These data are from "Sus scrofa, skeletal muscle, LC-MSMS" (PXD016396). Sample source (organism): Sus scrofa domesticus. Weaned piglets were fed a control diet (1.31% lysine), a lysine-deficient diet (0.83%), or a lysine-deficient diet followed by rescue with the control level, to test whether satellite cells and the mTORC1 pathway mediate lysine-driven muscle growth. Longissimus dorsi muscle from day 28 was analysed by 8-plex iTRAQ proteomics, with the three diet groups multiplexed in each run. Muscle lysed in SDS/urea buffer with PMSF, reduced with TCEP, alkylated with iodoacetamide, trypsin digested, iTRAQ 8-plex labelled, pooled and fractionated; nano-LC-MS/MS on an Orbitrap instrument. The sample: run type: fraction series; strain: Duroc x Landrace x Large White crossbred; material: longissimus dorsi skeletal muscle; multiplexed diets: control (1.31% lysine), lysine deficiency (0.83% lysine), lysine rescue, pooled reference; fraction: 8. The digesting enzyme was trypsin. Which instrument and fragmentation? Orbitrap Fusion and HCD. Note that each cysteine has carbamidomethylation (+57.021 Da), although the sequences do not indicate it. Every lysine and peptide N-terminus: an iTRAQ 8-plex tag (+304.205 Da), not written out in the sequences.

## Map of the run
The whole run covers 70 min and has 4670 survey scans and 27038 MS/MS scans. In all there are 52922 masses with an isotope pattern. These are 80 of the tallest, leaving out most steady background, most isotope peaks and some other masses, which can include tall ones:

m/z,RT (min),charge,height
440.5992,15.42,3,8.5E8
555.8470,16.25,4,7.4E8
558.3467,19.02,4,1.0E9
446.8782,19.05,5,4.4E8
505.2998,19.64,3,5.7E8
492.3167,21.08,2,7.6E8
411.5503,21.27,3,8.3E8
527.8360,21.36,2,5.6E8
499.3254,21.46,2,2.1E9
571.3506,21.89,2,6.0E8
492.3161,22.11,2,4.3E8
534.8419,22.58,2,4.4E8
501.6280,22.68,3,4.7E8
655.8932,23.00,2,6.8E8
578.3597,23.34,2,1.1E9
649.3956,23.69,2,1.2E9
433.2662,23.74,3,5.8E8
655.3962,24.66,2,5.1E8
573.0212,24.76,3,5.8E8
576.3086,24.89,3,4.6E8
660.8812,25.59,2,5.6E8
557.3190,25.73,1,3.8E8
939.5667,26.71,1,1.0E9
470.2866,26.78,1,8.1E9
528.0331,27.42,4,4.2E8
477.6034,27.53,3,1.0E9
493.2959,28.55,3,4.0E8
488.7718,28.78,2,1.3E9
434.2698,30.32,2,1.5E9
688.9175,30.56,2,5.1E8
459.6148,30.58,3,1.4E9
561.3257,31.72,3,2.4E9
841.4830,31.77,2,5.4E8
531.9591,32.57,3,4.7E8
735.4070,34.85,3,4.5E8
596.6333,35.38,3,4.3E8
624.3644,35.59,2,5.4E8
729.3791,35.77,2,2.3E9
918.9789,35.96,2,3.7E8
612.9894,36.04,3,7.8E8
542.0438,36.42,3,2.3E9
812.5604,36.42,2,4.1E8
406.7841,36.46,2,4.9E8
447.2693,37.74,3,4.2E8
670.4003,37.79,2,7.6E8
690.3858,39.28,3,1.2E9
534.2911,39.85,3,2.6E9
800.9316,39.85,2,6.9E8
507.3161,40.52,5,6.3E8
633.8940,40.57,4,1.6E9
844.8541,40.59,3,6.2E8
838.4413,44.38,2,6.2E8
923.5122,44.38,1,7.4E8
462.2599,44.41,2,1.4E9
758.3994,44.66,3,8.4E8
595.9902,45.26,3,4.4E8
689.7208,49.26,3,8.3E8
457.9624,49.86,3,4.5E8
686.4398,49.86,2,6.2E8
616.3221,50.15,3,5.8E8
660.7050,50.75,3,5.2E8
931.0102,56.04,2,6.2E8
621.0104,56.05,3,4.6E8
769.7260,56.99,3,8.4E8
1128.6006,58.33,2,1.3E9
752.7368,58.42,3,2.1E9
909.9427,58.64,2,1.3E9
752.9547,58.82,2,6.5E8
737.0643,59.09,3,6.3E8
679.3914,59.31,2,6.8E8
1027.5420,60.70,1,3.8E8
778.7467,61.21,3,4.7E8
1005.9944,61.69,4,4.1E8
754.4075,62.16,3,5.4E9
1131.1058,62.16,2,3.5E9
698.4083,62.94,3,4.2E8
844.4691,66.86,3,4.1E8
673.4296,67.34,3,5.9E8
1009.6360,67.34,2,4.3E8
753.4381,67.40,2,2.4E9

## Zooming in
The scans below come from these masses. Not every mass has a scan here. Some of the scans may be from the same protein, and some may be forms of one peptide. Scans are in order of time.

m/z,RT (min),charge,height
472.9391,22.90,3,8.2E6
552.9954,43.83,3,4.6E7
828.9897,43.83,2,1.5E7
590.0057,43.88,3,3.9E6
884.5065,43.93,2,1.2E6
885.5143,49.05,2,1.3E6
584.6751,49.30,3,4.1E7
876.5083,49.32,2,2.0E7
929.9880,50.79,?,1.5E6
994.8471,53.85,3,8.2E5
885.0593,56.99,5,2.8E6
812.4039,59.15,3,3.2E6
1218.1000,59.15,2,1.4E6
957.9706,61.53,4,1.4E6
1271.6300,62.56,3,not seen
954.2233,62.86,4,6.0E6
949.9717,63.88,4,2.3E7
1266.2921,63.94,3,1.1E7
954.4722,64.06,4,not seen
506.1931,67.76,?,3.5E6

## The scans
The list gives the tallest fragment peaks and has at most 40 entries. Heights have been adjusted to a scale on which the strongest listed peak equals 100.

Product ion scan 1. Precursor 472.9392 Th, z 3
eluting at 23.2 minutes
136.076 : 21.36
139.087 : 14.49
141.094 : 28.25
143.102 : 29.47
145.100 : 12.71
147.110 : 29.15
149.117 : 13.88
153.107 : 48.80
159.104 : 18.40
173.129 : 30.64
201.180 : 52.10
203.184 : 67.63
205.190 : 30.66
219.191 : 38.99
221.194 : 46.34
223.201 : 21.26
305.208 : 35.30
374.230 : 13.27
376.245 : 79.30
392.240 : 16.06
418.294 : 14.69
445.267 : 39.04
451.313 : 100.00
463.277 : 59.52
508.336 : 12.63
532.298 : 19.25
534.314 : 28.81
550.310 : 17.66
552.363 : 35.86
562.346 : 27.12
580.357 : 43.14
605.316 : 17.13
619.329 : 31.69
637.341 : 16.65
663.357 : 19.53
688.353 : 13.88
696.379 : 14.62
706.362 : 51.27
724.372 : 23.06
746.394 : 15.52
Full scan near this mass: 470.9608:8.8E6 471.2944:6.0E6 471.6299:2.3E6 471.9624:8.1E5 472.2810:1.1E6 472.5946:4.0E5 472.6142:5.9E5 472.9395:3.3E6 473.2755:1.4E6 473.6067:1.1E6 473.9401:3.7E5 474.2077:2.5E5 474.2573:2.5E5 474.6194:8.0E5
Fragment annotation: 451.313 -> y1 +K | 580.357 -> y2 +E | 376.245 -> b1 +A | 463.277 -> b2 +S | 550.310 -> b3 +S | 637.341 -> b4 +S | 724.372 -> b5 +S | 562.346 -> y2-H2O | 445.267 -> b2-H2O | 532.298 -> b3-H2O | 619.329 -> b4-H2O | 706.362 -> b5-H2O | 696.379 -> a5 | 305.208 -> intact tag
First choice: ASSSSLEK
Confidence: confident, 99%
Protein: Actin, alpha skeletal muscle (ACTA1, P68137) (or a close relative)

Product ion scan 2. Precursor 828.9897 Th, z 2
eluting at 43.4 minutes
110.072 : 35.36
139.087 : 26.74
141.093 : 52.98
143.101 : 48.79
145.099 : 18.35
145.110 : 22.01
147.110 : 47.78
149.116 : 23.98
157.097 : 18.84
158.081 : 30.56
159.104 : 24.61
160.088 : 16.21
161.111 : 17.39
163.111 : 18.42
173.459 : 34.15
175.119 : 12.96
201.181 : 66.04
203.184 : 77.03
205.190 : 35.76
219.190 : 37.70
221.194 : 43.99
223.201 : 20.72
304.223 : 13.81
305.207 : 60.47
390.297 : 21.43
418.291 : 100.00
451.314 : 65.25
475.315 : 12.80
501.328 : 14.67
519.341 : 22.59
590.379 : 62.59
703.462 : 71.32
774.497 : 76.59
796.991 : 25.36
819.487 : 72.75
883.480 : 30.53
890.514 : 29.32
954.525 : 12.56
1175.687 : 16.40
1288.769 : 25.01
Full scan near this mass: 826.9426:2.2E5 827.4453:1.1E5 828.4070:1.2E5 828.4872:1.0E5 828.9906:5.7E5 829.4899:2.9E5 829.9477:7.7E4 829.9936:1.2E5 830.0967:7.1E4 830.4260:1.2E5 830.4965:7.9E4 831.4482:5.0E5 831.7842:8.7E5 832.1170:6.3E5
Fragment annotation: 451.314 -> y1 +K | 883.480 -> y5 | 954.525 -> y6 +A | 418.291 -> b1 +I | 519.341 -> b2 +T | 590.379 -> b3 +A | 703.462 -> b4 +L | 774.497 -> b5 +A | 819.487 -> y5-CH4SO | 890.514 -> y6-CH4SO | 1175.687 -> y9-CH4SO | 501.328 -> b2-H2O | 390.297 -> a1 | 796.991 -> parent-CH4SO^2
First choice: ITALAPSTM(+15.99)K
Confidence: possible, 55%
Competing matches: LTALAPSTM(+15.99)K [unlikely, 30%]; ITALAP(+15.99)STMK [unlikely, 10%]
Protein: Actin, alpha skeletal muscle (ACTA1, P68137) (or a close relative)

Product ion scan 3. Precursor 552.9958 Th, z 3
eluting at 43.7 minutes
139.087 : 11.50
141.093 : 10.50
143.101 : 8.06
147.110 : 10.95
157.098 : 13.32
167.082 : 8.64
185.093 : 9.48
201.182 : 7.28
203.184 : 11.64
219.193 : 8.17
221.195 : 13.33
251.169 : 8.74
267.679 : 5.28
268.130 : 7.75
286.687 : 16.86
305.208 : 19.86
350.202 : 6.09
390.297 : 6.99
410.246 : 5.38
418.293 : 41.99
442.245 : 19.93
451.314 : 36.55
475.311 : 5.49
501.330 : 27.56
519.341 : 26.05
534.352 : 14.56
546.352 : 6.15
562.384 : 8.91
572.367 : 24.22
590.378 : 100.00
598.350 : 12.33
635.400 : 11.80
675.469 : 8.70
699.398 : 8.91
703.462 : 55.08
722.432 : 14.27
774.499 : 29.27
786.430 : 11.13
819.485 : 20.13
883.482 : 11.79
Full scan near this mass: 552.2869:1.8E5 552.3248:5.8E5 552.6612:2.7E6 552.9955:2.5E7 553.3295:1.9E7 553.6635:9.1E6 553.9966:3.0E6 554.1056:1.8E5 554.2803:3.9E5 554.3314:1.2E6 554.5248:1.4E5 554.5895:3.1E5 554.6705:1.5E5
Fragment annotation: 451.314 -> y1 +K | 598.350 -> y2 +M(+15.99) | 699.398 -> y3 +T | 350.202 -> y3^2 | 786.430 -> y4 +S | 883.482 -> y5 +P | 442.245 -> y5^2 | 418.293 -> b1 +I | 519.341 -> b2 +T | 590.378 -> b3 +A | 703.462 -> b4 +L | 774.499 -> b5 +A | 534.352 -> y2-CH4SO | 635.400 -> y3-CH4SO | 722.432 -> y4-CH4SO | 819.485 -> y5-CH4SO | 410.246 -> y5-CH4SO^2 | 501.330 -> b2-H2O | 572.367 -> b3-H2O | 390.297 -> a1 | 562.384 -> a3 | 675.469 -> a4 | 157.098 -> int(PS-CO) | 167.082 -> int(PS-H2O) | 185.093 -> int(PS)
First choice: ITALAPSTM(+15.99)K
Confidence: likely, 65%
Competing matches: LTALAPSTM(+15.99)K [unlikely, 35%]
The sequence fits with Ile and with Leu.
Protein: Actin, alpha skeletal muscle (ACTA1, P68137) (or a close relative)

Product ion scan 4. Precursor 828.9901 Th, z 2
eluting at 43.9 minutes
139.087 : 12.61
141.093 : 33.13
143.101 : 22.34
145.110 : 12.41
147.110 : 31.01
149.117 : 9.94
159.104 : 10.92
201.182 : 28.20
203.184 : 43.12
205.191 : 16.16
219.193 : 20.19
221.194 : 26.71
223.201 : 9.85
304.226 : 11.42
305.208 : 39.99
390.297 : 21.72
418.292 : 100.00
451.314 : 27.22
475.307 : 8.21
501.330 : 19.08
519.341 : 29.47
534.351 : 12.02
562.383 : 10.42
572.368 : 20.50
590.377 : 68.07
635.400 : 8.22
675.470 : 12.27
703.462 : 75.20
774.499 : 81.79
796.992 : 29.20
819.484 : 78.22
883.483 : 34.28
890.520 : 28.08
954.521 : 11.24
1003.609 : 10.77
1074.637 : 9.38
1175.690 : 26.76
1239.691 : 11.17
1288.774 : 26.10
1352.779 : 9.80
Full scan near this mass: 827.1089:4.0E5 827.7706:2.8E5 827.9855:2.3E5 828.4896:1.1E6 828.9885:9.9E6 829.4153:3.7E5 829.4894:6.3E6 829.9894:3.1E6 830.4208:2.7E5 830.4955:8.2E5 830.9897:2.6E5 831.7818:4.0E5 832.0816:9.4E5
Fragment annotation: 451.314 -> y1 +K | 883.483 -> y5 | 954.521 -> y6 +A | 1239.691 -> y9 +TAL | 418.292 -> b1 +I | 519.341 -> b2 +T | 590.377 -> b3 +A | 703.462 -> b4 +L | 774.499 -> b5 +A | 534.351 -> y2-CH4SO | 635.400 -> y3-CH4SO | 819.484 -> y5-CH4SO | 890.520 -> y6-CH4SO | 1003.609 -> y7-CH4SO | 1074.637 -> y8-CH4SO | 1175.690 -> y9-CH4SO | 501.330 -> b2-H2O | 572.368 -> b3-H2O | 390.297 -> a1 | 562.383 -> a3 | 675.470 -> a4 | 796.992 -> parent-CH4SO^2
First choice: ITALAPSTM(+15.99)K
Confidence: possible, 60%
Competing matches: LTALAPSTM(+15.99)K [unlikely, 30%]; ITALAP(+15.99)STMK [unlikely, 10%]
Protein: Actin, alpha skeletal muscle (ACTA1, P68137) (or a close relative)

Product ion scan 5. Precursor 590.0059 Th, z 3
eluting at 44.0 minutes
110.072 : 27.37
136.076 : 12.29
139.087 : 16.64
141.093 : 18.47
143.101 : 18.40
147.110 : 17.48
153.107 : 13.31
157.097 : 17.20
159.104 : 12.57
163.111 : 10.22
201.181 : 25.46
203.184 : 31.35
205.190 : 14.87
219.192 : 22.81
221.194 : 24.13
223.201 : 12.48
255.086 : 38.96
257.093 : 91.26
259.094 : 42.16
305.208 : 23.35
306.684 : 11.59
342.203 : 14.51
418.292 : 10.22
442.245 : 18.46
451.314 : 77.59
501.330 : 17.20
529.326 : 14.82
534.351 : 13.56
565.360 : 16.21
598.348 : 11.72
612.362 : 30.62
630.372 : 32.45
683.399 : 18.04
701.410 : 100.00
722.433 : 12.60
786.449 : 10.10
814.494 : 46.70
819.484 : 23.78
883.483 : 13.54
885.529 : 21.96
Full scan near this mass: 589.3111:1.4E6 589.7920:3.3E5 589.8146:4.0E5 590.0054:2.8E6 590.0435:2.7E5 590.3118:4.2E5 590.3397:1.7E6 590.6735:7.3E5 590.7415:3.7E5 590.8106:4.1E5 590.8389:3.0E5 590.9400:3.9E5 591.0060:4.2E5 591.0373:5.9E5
Fragment annotation: 451.314 -> y1 +K | 598.348 -> y2 +M(+15.99) | 883.483 -> y5 +PST | 442.245 -> y5^2 | 529.326 -> b2 +E(-18.01)I | 630.372 -> b3 +T | 701.410 -> b4 +A | 814.494 -> b5 +L | 885.529 -> b6 +A | 534.351 -> y2-CH4SO | 722.433 -> y4-CH4SO | 819.484 -> y5-CH4SO | 612.362 -> b3-H2O | 683.399 -> b4-H2O | 501.330 -> a2
First choice: E(-18.01)ITALAPSTM(+15.99)K
Confidence: probable, 85%
Competing matches: none of these [unlikely, 15%]
Protein: Actin, alpha skeletal muscle (ACTA1, P68137) (or a close relative)

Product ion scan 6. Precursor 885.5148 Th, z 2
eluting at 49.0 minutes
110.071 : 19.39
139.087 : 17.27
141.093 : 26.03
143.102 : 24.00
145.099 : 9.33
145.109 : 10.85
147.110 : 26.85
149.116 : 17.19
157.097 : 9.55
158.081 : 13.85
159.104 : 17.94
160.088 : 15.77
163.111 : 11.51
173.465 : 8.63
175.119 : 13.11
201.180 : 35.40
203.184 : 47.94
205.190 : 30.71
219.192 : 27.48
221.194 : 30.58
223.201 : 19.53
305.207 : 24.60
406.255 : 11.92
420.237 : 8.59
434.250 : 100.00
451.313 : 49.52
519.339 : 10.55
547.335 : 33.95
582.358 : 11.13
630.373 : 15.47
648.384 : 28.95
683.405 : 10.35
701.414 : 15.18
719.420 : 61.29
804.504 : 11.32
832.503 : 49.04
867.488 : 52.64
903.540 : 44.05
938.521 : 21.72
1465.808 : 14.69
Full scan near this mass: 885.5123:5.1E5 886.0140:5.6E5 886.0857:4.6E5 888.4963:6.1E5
Fragment annotation: 451.313 -> y1 +K | 582.358 -> y2 +M | 683.405 -> y3 +T | 867.488 -> y5 +PS | 938.521 -> y6 +A | 434.250 -> b1 +E | 547.335 -> b2 +I | 648.384 -> b3 +T | 719.420 -> b4 +A | 832.503 -> b5 +L | 903.540 -> b6 +A | 630.373 -> b3-H2O | 701.414 -> b4-H2O | 406.255 -> a1 | 519.339 -> a2 | 804.504 -> a5
First choice: EITALAPSTMK
Confidence: likely, 80%
Competing matches: ELTALAPSTMK [unlikely, 20%]
The sequence fits with Ile and with Leu.
Protein: Actin, alpha skeletal muscle (ACTA1, P68137) (or a close relative)

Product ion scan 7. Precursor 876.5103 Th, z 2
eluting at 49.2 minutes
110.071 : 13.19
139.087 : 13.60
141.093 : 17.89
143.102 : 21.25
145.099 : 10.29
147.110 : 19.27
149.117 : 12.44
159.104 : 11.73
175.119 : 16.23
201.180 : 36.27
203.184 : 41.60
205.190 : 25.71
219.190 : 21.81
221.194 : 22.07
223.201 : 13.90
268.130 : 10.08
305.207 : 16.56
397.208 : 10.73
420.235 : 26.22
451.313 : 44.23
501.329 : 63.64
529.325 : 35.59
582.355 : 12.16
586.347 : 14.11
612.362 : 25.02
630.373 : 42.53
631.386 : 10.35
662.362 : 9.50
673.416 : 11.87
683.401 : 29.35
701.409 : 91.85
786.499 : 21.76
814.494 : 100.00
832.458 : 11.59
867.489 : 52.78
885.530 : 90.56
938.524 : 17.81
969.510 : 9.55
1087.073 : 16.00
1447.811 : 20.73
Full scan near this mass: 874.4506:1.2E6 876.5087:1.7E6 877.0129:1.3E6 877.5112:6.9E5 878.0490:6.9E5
Against scan 5, this peptide measures about 15.99 Da lighter. The peaks in common include that scan's b2, b3, b4, b5, b6 and y1. Moved by the same mass: that scan's y2 to 582.355, y5 to 867.489.
Fragment annotation: 451.313 -> y1 +K | 582.355 -> y2 +M | 683.401 -> y3 +T | 867.489 -> y5 +PS | 938.524 -> y6 +A | 529.325 -> b2 +E(-18.01)I | 630.373 -> b3 +T | 701.409 -> b4 +A | 814.494 -> b5 +L | 885.530 -> b6 +A | 612.362 -> b3-H2O | 501.329 -> a2 | 673.416 -> a4 | 786.499 -> a5
First choice: E(-18.01)ITALAPSTMK
Confidence: possible, 55%
Competing matches: E(-18.01)LTALAPSTMK [unlikely, 30%]
The sequence fits with Ile and with Leu.
Protein: Actin, alpha skeletal muscle (ACTA1, P68137) (or a close relative)

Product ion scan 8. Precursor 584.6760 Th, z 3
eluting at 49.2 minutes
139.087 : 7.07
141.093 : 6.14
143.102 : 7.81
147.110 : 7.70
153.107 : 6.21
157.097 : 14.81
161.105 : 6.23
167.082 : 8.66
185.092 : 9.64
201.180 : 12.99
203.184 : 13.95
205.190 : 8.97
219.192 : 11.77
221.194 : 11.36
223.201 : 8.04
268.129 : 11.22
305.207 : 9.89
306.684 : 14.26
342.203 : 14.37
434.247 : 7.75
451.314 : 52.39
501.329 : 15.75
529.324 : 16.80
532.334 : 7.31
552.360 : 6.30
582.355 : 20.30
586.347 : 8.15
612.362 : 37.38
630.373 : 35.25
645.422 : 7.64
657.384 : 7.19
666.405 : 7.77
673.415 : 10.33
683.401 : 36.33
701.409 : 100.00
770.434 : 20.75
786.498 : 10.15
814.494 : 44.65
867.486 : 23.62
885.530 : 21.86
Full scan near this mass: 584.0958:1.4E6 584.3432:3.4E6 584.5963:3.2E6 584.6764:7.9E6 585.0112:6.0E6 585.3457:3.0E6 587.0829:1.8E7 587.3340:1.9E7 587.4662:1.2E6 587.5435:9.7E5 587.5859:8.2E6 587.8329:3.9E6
Compared with scan 5, the neutral mass is about 15.99 Da lighter. The peaks in common include scan 5's b2, b3, b4, b5, b6 and y1. Moved by the same mass, divided by the ion's charge: scan 5's y2 to 582.355, y5 to 867.486, y5^2 to 434.247.
Fragment annotation: 451.314 -> y1 +K | 582.355 -> y2 +M | 683.401 -> y3 +T | 342.203 -> y3^2 | 770.434 -> y4 +S | 867.486 -> y5 +P | 434.247 -> y5^2 | 529.324 -> b2 +E(-18.01)I | 630.373 -> b3 +T | 701.409 -> b4 +A | 814.494 -> b5 +L | 885.530 -> b6 +A | 612.362 -> b3-H2O | 501.329 -> a2 | 673.415 -> a4 | 786.498 -> a5 | 157.097 -> int(PS-CO) | 167.082 -> int(PS-H2O) | 185.092 -> int(PS)
First choice: E(-18.01)ITALAPSTMK
Confidence: possible, 55%
Competing matches: E(-18.01)LTALAPSTMK [unlikely, 30%]
The sequence fits with Ile and with Leu.
Protein: Actin, alpha skeletal muscle (ACTA1, P68137) (or a close relative)

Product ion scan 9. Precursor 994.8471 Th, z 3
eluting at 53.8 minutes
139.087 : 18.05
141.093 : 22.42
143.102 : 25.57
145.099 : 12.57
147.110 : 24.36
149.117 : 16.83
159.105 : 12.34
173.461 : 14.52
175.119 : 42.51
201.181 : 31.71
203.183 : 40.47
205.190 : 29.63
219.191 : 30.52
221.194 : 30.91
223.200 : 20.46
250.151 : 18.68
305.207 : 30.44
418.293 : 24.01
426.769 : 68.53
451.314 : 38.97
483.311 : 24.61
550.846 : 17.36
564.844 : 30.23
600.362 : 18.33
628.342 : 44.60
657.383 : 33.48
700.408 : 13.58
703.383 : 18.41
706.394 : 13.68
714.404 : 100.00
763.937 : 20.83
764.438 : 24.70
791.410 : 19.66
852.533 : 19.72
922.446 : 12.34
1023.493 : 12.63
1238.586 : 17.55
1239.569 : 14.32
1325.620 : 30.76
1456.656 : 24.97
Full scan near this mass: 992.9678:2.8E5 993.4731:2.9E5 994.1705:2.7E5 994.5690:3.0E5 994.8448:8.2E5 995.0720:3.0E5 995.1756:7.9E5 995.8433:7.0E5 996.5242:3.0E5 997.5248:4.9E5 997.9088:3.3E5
Fragment annotation: 175.119 -> y1 +R | 628.342 -> y6 | 791.410 -> y7 +Y | 922.446 -> y8 +M | 1023.493 -> y9 +T | 1238.586 -> y12 +GGT | 1325.620 -> y13 +S | 1456.656 -> y14 +M | 852.533 -> b2 +KD | 426.769 -> b2^2 | 483.311 -> b3^2 +L | 564.844 -> b4^2 +Y | 600.362 -> b5^2 +A | 657.383 -> b6^2 +N | 714.404 -> b7^2 +N | 763.937 -> b8^2 +V | 764.438 -> b8^2+i
First choice: KDLYANNVMSGGTTMYPGIADR
Confidence: confident, 99%
Protein: Actin, alpha skeletal muscle (ACTA1, P68137)

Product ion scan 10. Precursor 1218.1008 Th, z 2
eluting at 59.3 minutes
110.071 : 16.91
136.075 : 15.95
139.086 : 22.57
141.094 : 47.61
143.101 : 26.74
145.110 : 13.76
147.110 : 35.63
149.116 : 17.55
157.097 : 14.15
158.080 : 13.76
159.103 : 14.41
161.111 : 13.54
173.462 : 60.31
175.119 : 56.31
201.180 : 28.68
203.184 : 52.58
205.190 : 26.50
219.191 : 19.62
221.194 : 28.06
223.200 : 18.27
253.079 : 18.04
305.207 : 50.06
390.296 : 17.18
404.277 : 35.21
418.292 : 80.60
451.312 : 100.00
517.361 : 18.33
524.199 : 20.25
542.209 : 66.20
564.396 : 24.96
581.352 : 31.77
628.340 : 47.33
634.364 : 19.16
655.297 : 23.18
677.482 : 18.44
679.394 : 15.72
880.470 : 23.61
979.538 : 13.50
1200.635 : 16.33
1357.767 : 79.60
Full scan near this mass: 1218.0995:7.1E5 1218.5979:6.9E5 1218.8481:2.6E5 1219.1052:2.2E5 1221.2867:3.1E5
Fragment annotation: 175.119 -> y1 +R | 628.340 -> y6 | 418.292 -> b1 +L | 581.352 -> b2 +Y | 880.470 -> b5 +ANN | 979.538 -> b6 +V | 390.296 -> a1 | 136.075 -> imm Y | 305.207 -> intact tag
First choice: LYANNVMSGGTTMYPGIADR
Confidence: probable, 90%
Protein: Actin, alpha skeletal muscle (ACTA1, P68137)

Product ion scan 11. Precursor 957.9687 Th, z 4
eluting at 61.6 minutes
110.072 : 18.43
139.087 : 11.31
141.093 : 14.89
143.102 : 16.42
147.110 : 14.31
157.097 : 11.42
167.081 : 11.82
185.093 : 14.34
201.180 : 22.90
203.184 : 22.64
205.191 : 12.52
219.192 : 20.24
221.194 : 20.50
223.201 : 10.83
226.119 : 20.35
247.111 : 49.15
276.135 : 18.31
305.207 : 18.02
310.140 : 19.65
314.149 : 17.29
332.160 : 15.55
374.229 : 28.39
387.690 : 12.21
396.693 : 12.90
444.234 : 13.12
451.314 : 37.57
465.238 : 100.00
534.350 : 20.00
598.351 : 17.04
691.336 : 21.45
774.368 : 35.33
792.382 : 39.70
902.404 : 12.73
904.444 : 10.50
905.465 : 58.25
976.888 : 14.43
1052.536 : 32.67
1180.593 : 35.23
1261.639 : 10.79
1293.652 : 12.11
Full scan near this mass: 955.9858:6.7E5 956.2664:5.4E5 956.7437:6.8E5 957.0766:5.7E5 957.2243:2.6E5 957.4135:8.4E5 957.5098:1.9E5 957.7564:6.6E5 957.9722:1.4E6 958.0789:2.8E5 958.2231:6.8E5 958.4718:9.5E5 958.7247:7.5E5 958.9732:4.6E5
Fragment annotation: 451.314 -> y1 +K | 598.351 -> y2 +M(+15.99) | 465.238 -> b1 +C | 691.336 -> b3 +PE | 792.382 -> b4 +T | 905.465 -> b5 +L | 1052.536 -> b6 +F | 1180.593 -> b7 +Q | 534.350 -> y2-CH4SO | 774.368 -> b4-H2O | 157.097 -> int(PS-CO) | 167.081 -> int(PS-H2O) | 185.093 -> int(PS) | 226.119 -> int(QP) | 276.135 -> int(FQ) | 314.149 -> int(PSF-H2O) | 332.160 -> int(PSF) | 110.072 -> imm H
First choice: CPETLFQPSFIGM(+15.99)ESAGIHETTYNSIM(+15.99)K
Confidence: probable, 90%
Protein: Actin, alpha skeletal muscle (ACTA1, P68137)

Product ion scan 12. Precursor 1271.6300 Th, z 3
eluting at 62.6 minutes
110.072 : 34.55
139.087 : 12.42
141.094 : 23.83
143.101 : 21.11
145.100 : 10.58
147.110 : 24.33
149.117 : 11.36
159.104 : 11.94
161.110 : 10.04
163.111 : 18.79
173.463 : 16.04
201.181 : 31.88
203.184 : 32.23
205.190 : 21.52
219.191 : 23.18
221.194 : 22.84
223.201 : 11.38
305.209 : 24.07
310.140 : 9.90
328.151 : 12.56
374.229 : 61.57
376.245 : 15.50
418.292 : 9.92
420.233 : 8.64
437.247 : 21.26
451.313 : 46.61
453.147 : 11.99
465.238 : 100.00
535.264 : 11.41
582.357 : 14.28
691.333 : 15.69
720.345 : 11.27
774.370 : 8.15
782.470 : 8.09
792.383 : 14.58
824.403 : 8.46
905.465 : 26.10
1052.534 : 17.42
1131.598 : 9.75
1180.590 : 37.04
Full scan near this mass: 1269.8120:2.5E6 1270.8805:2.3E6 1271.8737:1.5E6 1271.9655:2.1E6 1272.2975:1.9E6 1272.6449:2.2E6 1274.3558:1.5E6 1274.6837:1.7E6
Against scan 11, the neutral mass is about 15.98 Da lighter. Recurring here: scan 11's b1, b3, b4, b5, b6, b7 and y1.
Fragment annotation: 451.313 -> y1 +K | 582.357 -> y2 +M | 782.470 -> y4 +SI | 465.238 -> b1 +C | 691.333 -> b3 +PE | 792.383 -> b4 +T | 905.465 -> b5 +L | 1052.534 -> b6 +F | 1180.590 -> b7 +Q | 774.370 -> b4-H2O | 437.247 -> a1 | 310.140 -> int(PET-H2O) | 328.151 -> int(PET) | 110.072 -> imm H | 305.209 -> intact tag
First choice: CPETLFQPSFIGM(+15.99)ESAGIHETTYNSIMK
Confidence: probable, 90%
Protein: Actin, alpha skeletal muscle (ACTA1, P68137)

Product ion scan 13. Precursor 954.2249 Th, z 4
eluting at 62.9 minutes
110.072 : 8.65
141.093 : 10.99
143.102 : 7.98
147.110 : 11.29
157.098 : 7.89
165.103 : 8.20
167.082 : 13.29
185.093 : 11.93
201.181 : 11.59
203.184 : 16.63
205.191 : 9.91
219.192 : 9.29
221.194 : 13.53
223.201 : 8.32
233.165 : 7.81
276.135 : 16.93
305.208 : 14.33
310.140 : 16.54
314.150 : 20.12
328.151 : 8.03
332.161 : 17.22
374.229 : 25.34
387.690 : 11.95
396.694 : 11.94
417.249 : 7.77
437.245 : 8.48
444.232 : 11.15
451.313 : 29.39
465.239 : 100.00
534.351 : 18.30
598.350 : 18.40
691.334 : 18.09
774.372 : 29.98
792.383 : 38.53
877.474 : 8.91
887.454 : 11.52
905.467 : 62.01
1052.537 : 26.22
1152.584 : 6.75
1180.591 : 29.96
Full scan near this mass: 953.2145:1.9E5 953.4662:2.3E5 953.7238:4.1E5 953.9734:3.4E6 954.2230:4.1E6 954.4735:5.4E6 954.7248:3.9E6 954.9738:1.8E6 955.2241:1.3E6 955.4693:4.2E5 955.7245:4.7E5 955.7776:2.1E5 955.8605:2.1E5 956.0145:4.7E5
Fragment annotation: 451.313 -> y1 +K | 598.350 -> y2 +M(+15.99) | 465.239 -> b1 +C | 691.334 -> b3 +PE | 792.383 -> b4 +T | 905.467 -> b5 +L | 1052.537 -> b6 +F | 1180.591 -> b7 +Q | 534.351 -> y2-CH4SO | 774.372 -> b4-H2O | 887.454 -> b5-H2O | 437.245 -> a1 | 877.474 -> a5 | 157.098 -> int(PS-CO) | 167.082 -> int(PS-H2O) | 185.093 -> int(PS) | 276.135 -> int(FQ) | 310.140 -> int(PET-H2O) | 314.150 -> int(PSF-H2O) | 328.151 -> int(PET) | 332.161 -> int(PSF) | 110.072 -> imm H
First choice: CPETLFQPSFIGMESAGIHETTYNSIM(+15.99)K isolated at M+1
Confidence: probable, 85%
Competing matches: none of these [unlikely, 15%]
Protein: Actin, alpha skeletal muscle (ACTA1, P68137)

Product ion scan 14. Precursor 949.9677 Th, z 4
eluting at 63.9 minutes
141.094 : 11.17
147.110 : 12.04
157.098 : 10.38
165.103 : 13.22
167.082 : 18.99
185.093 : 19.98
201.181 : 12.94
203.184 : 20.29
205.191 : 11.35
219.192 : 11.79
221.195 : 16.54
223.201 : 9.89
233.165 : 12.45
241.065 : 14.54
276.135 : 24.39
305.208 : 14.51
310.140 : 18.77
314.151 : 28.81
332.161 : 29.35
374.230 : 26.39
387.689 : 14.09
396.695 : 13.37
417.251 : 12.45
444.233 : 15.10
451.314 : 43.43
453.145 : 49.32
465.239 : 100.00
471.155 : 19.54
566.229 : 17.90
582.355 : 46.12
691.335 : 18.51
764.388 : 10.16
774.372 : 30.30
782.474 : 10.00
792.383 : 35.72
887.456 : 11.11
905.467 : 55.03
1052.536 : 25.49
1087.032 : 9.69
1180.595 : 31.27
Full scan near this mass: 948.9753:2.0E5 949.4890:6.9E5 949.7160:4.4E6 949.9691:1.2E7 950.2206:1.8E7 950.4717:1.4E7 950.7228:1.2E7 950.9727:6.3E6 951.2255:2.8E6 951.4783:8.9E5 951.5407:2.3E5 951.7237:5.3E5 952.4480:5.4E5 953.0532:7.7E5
Relative to scan 12, this peptide measures about 16.03 Da lighter. Recurring here: scan 12's b3, b4, b5, b6, b7, y1, y2 and y4.
Fragment annotation: 451.314 -> y1 +K | 582.355 -> y2 +M | 782.474 -> y4 +SI | 764.388 -> y10^2 | 1087.032 -> y17^2 | 465.239 -> b1 +C | 691.335 -> b3 +PE | 792.383 -> b4 +T | 905.467 -> b5 +L | 1052.536 -> b6 +F | 1180.595 -> b7 +Q | 774.372 -> b4-H2O | 887.456 -> b5-H2O | 157.098 -> int(PS-CO) | 167.082 -> int(PS-H2O) | 185.093 -> int(PS) | 276.135 -> int(FQ) | 314.151 -> int(PSF-H2O) | 332.161 -> int(PSF)
First choice: CPETLFQPSFIGMESAGIHETTYNSIMK
Confidence: probable, 90%
Protein: Actin, alpha skeletal muscle (ACTA1, P68137)

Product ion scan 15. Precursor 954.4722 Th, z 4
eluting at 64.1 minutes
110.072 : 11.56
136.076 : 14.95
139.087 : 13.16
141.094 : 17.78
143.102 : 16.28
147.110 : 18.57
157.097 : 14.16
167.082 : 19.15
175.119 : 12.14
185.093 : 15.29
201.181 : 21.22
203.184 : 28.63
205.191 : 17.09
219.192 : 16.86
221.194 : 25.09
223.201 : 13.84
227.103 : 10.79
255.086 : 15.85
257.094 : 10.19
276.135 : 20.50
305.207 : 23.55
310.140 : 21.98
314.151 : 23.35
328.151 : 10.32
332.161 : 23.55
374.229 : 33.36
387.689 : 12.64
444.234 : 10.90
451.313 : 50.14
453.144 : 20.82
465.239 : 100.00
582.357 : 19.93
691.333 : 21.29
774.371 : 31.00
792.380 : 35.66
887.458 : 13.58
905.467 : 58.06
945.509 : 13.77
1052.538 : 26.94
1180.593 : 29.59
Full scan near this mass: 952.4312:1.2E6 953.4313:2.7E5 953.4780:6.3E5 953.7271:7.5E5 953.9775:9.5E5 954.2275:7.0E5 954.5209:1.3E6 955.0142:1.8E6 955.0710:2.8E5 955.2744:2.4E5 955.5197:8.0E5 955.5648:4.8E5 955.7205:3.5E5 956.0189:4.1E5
Fragment annotation: 451.313 -> y1 +K | 582.357 -> y2 +M | 465.239 -> b1 +C | 691.333 -> b3 +PE | 792.380 -> b4 +T | 905.467 -> b5 +L | 1052.538 -> b6 +F | 1180.593 -> b7 +Q | 774.371 -> b4-H2O | 887.458 -> b5-H2O | 157.097 -> int(PS-CO) | 167.082 -> int(PS-H2O) | 185.093 -> int(PS) | 227.103 -> int(PE) | 276.135 -> int(FQ) | 310.140 -> int(PET-H2O) | 314.151 -> int(PSF-H2O) | 328.151 -> int(PET) | 332.161 -> int(PSF) | 110.072 -> imm H | 136.076 -> imm Y
First choice: CPETLFQPSFIGM(+15.99)ESAGIHETTYNSIMK isolated at M+2
Confidence: possible, 55%
Competing matches: CPETLFQP(+15.99)SFIGMESAGIHETTYNSIMK isolated at M+2 [unlikely, 20%]; CPETLFQPSFIGMESAGIH(+15.99)ETTYNSIMK isolated at M+2 [unlikely, 5%]; none of these [unlikely, 20%]
Localization is not certain.
Protein: Actin, alpha skeletal muscle (ACTA1, P68137), if the peptide is right

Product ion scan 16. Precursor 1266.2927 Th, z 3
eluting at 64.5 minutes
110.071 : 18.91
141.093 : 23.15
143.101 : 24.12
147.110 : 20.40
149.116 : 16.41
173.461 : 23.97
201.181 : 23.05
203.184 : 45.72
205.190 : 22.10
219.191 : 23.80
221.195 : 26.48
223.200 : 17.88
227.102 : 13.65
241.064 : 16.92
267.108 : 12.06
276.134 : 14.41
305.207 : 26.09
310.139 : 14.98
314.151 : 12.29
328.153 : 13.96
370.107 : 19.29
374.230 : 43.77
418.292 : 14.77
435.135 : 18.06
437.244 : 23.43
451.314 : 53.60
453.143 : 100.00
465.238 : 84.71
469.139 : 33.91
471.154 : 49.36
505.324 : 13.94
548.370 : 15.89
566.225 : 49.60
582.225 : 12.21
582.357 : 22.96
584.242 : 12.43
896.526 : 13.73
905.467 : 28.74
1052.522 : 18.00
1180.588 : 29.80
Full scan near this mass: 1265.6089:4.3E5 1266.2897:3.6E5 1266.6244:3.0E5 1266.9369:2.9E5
Same neutral mass as scan 14, in a different charge state. The peaks in common include scan 14's b1, b5, b6, b7, y1 and y2.
Fragment annotation: 451.314 -> y1 +K | 582.357 -> y2 +M | 896.526 -> y5 +NSI | 465.238 -> b1 +C | 905.467 -> b5 | 1052.522 -> b6 +F | 1180.588 -> b7 +Q | 437.244 -> a1 | 110.071 -> imm H
First choice: CPETLFQPSFIGMESAGIHETTYNSIMK
Confidence: probable, 90%
Protein: Actin, alpha skeletal muscle (ACTA1, P68137)

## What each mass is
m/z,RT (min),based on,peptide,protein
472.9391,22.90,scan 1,ASSSSLEK,ACTA1 (or a close relative)
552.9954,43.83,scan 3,ITALAPSTM(+15.99)K (I or L uncertain),ACTA1 (or a close relative)
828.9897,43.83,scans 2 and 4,ITALAPSTM(+15.99)K (site uncertain),ACTA1 (or a close relative)
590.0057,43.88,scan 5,E(-18.01)ITALAPSTM(+15.99)K,ACTA1 (or a close relative)
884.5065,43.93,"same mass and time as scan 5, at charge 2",E(-18.01)ITALAPSTM(+15.99)K,ACTA1 (or a close relative)
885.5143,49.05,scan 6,EITALAPSTMK (I or L uncertain),ACTA1 (or a close relative)
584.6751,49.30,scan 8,E(-18.01)ITALAPSTMK (I or L uncertain),ACTA1 (or a close relative)
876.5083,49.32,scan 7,E(-18.01)ITALAPSTMK (I or L uncertain),ACTA1 (or a close relative)
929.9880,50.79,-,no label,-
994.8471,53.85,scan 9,KDLYANNVMSGGTTMYPGIADR,ACTA1
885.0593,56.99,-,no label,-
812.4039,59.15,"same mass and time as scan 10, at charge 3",LYANNVMSGGTTMYPGIADR,ACTA1
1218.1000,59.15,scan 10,LYANNVMSGGTTMYPGIADR,ACTA1
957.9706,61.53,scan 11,CPETLFQPSFIGM(+15.99)ESAGIHETTYNSIM(+15.99)K,ACTA1
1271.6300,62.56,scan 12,CPETLFQPSFIGM(+15.99)ESAGIHETTYNSIMK,ACTA1
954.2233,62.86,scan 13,CPETLFQPSFIGMESAGIHETTYNSIM(+15.99)K isolated at M+1,ACTA1
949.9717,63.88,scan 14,CPETLFQPSFIGMESAGIHETTYNSIMK,ACTA1
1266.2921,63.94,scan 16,CPETLFQPSFIGMESAGIHETTYNSIMK,ACTA1
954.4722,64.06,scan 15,CPETLFQPSFIGM(+15.99)ESAGIHETTYNSIMK isolated at M+2 (uncertain),"ACTA1, if the peptide is right"
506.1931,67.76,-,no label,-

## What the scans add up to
- Scans 1, 2, 3, 4, 5, 6, 7, 8, 9, 10, 11, 12, 13, 14 and 16: 6 peptides of Actin, alpha skeletal muscle (ACTA1, P68137). These scans cover residues 233-240, 259-286, 293-314 and 318-328 of its 377 residues. 3 of the peptides could also come from a close relative. Scan 15 may belong here too.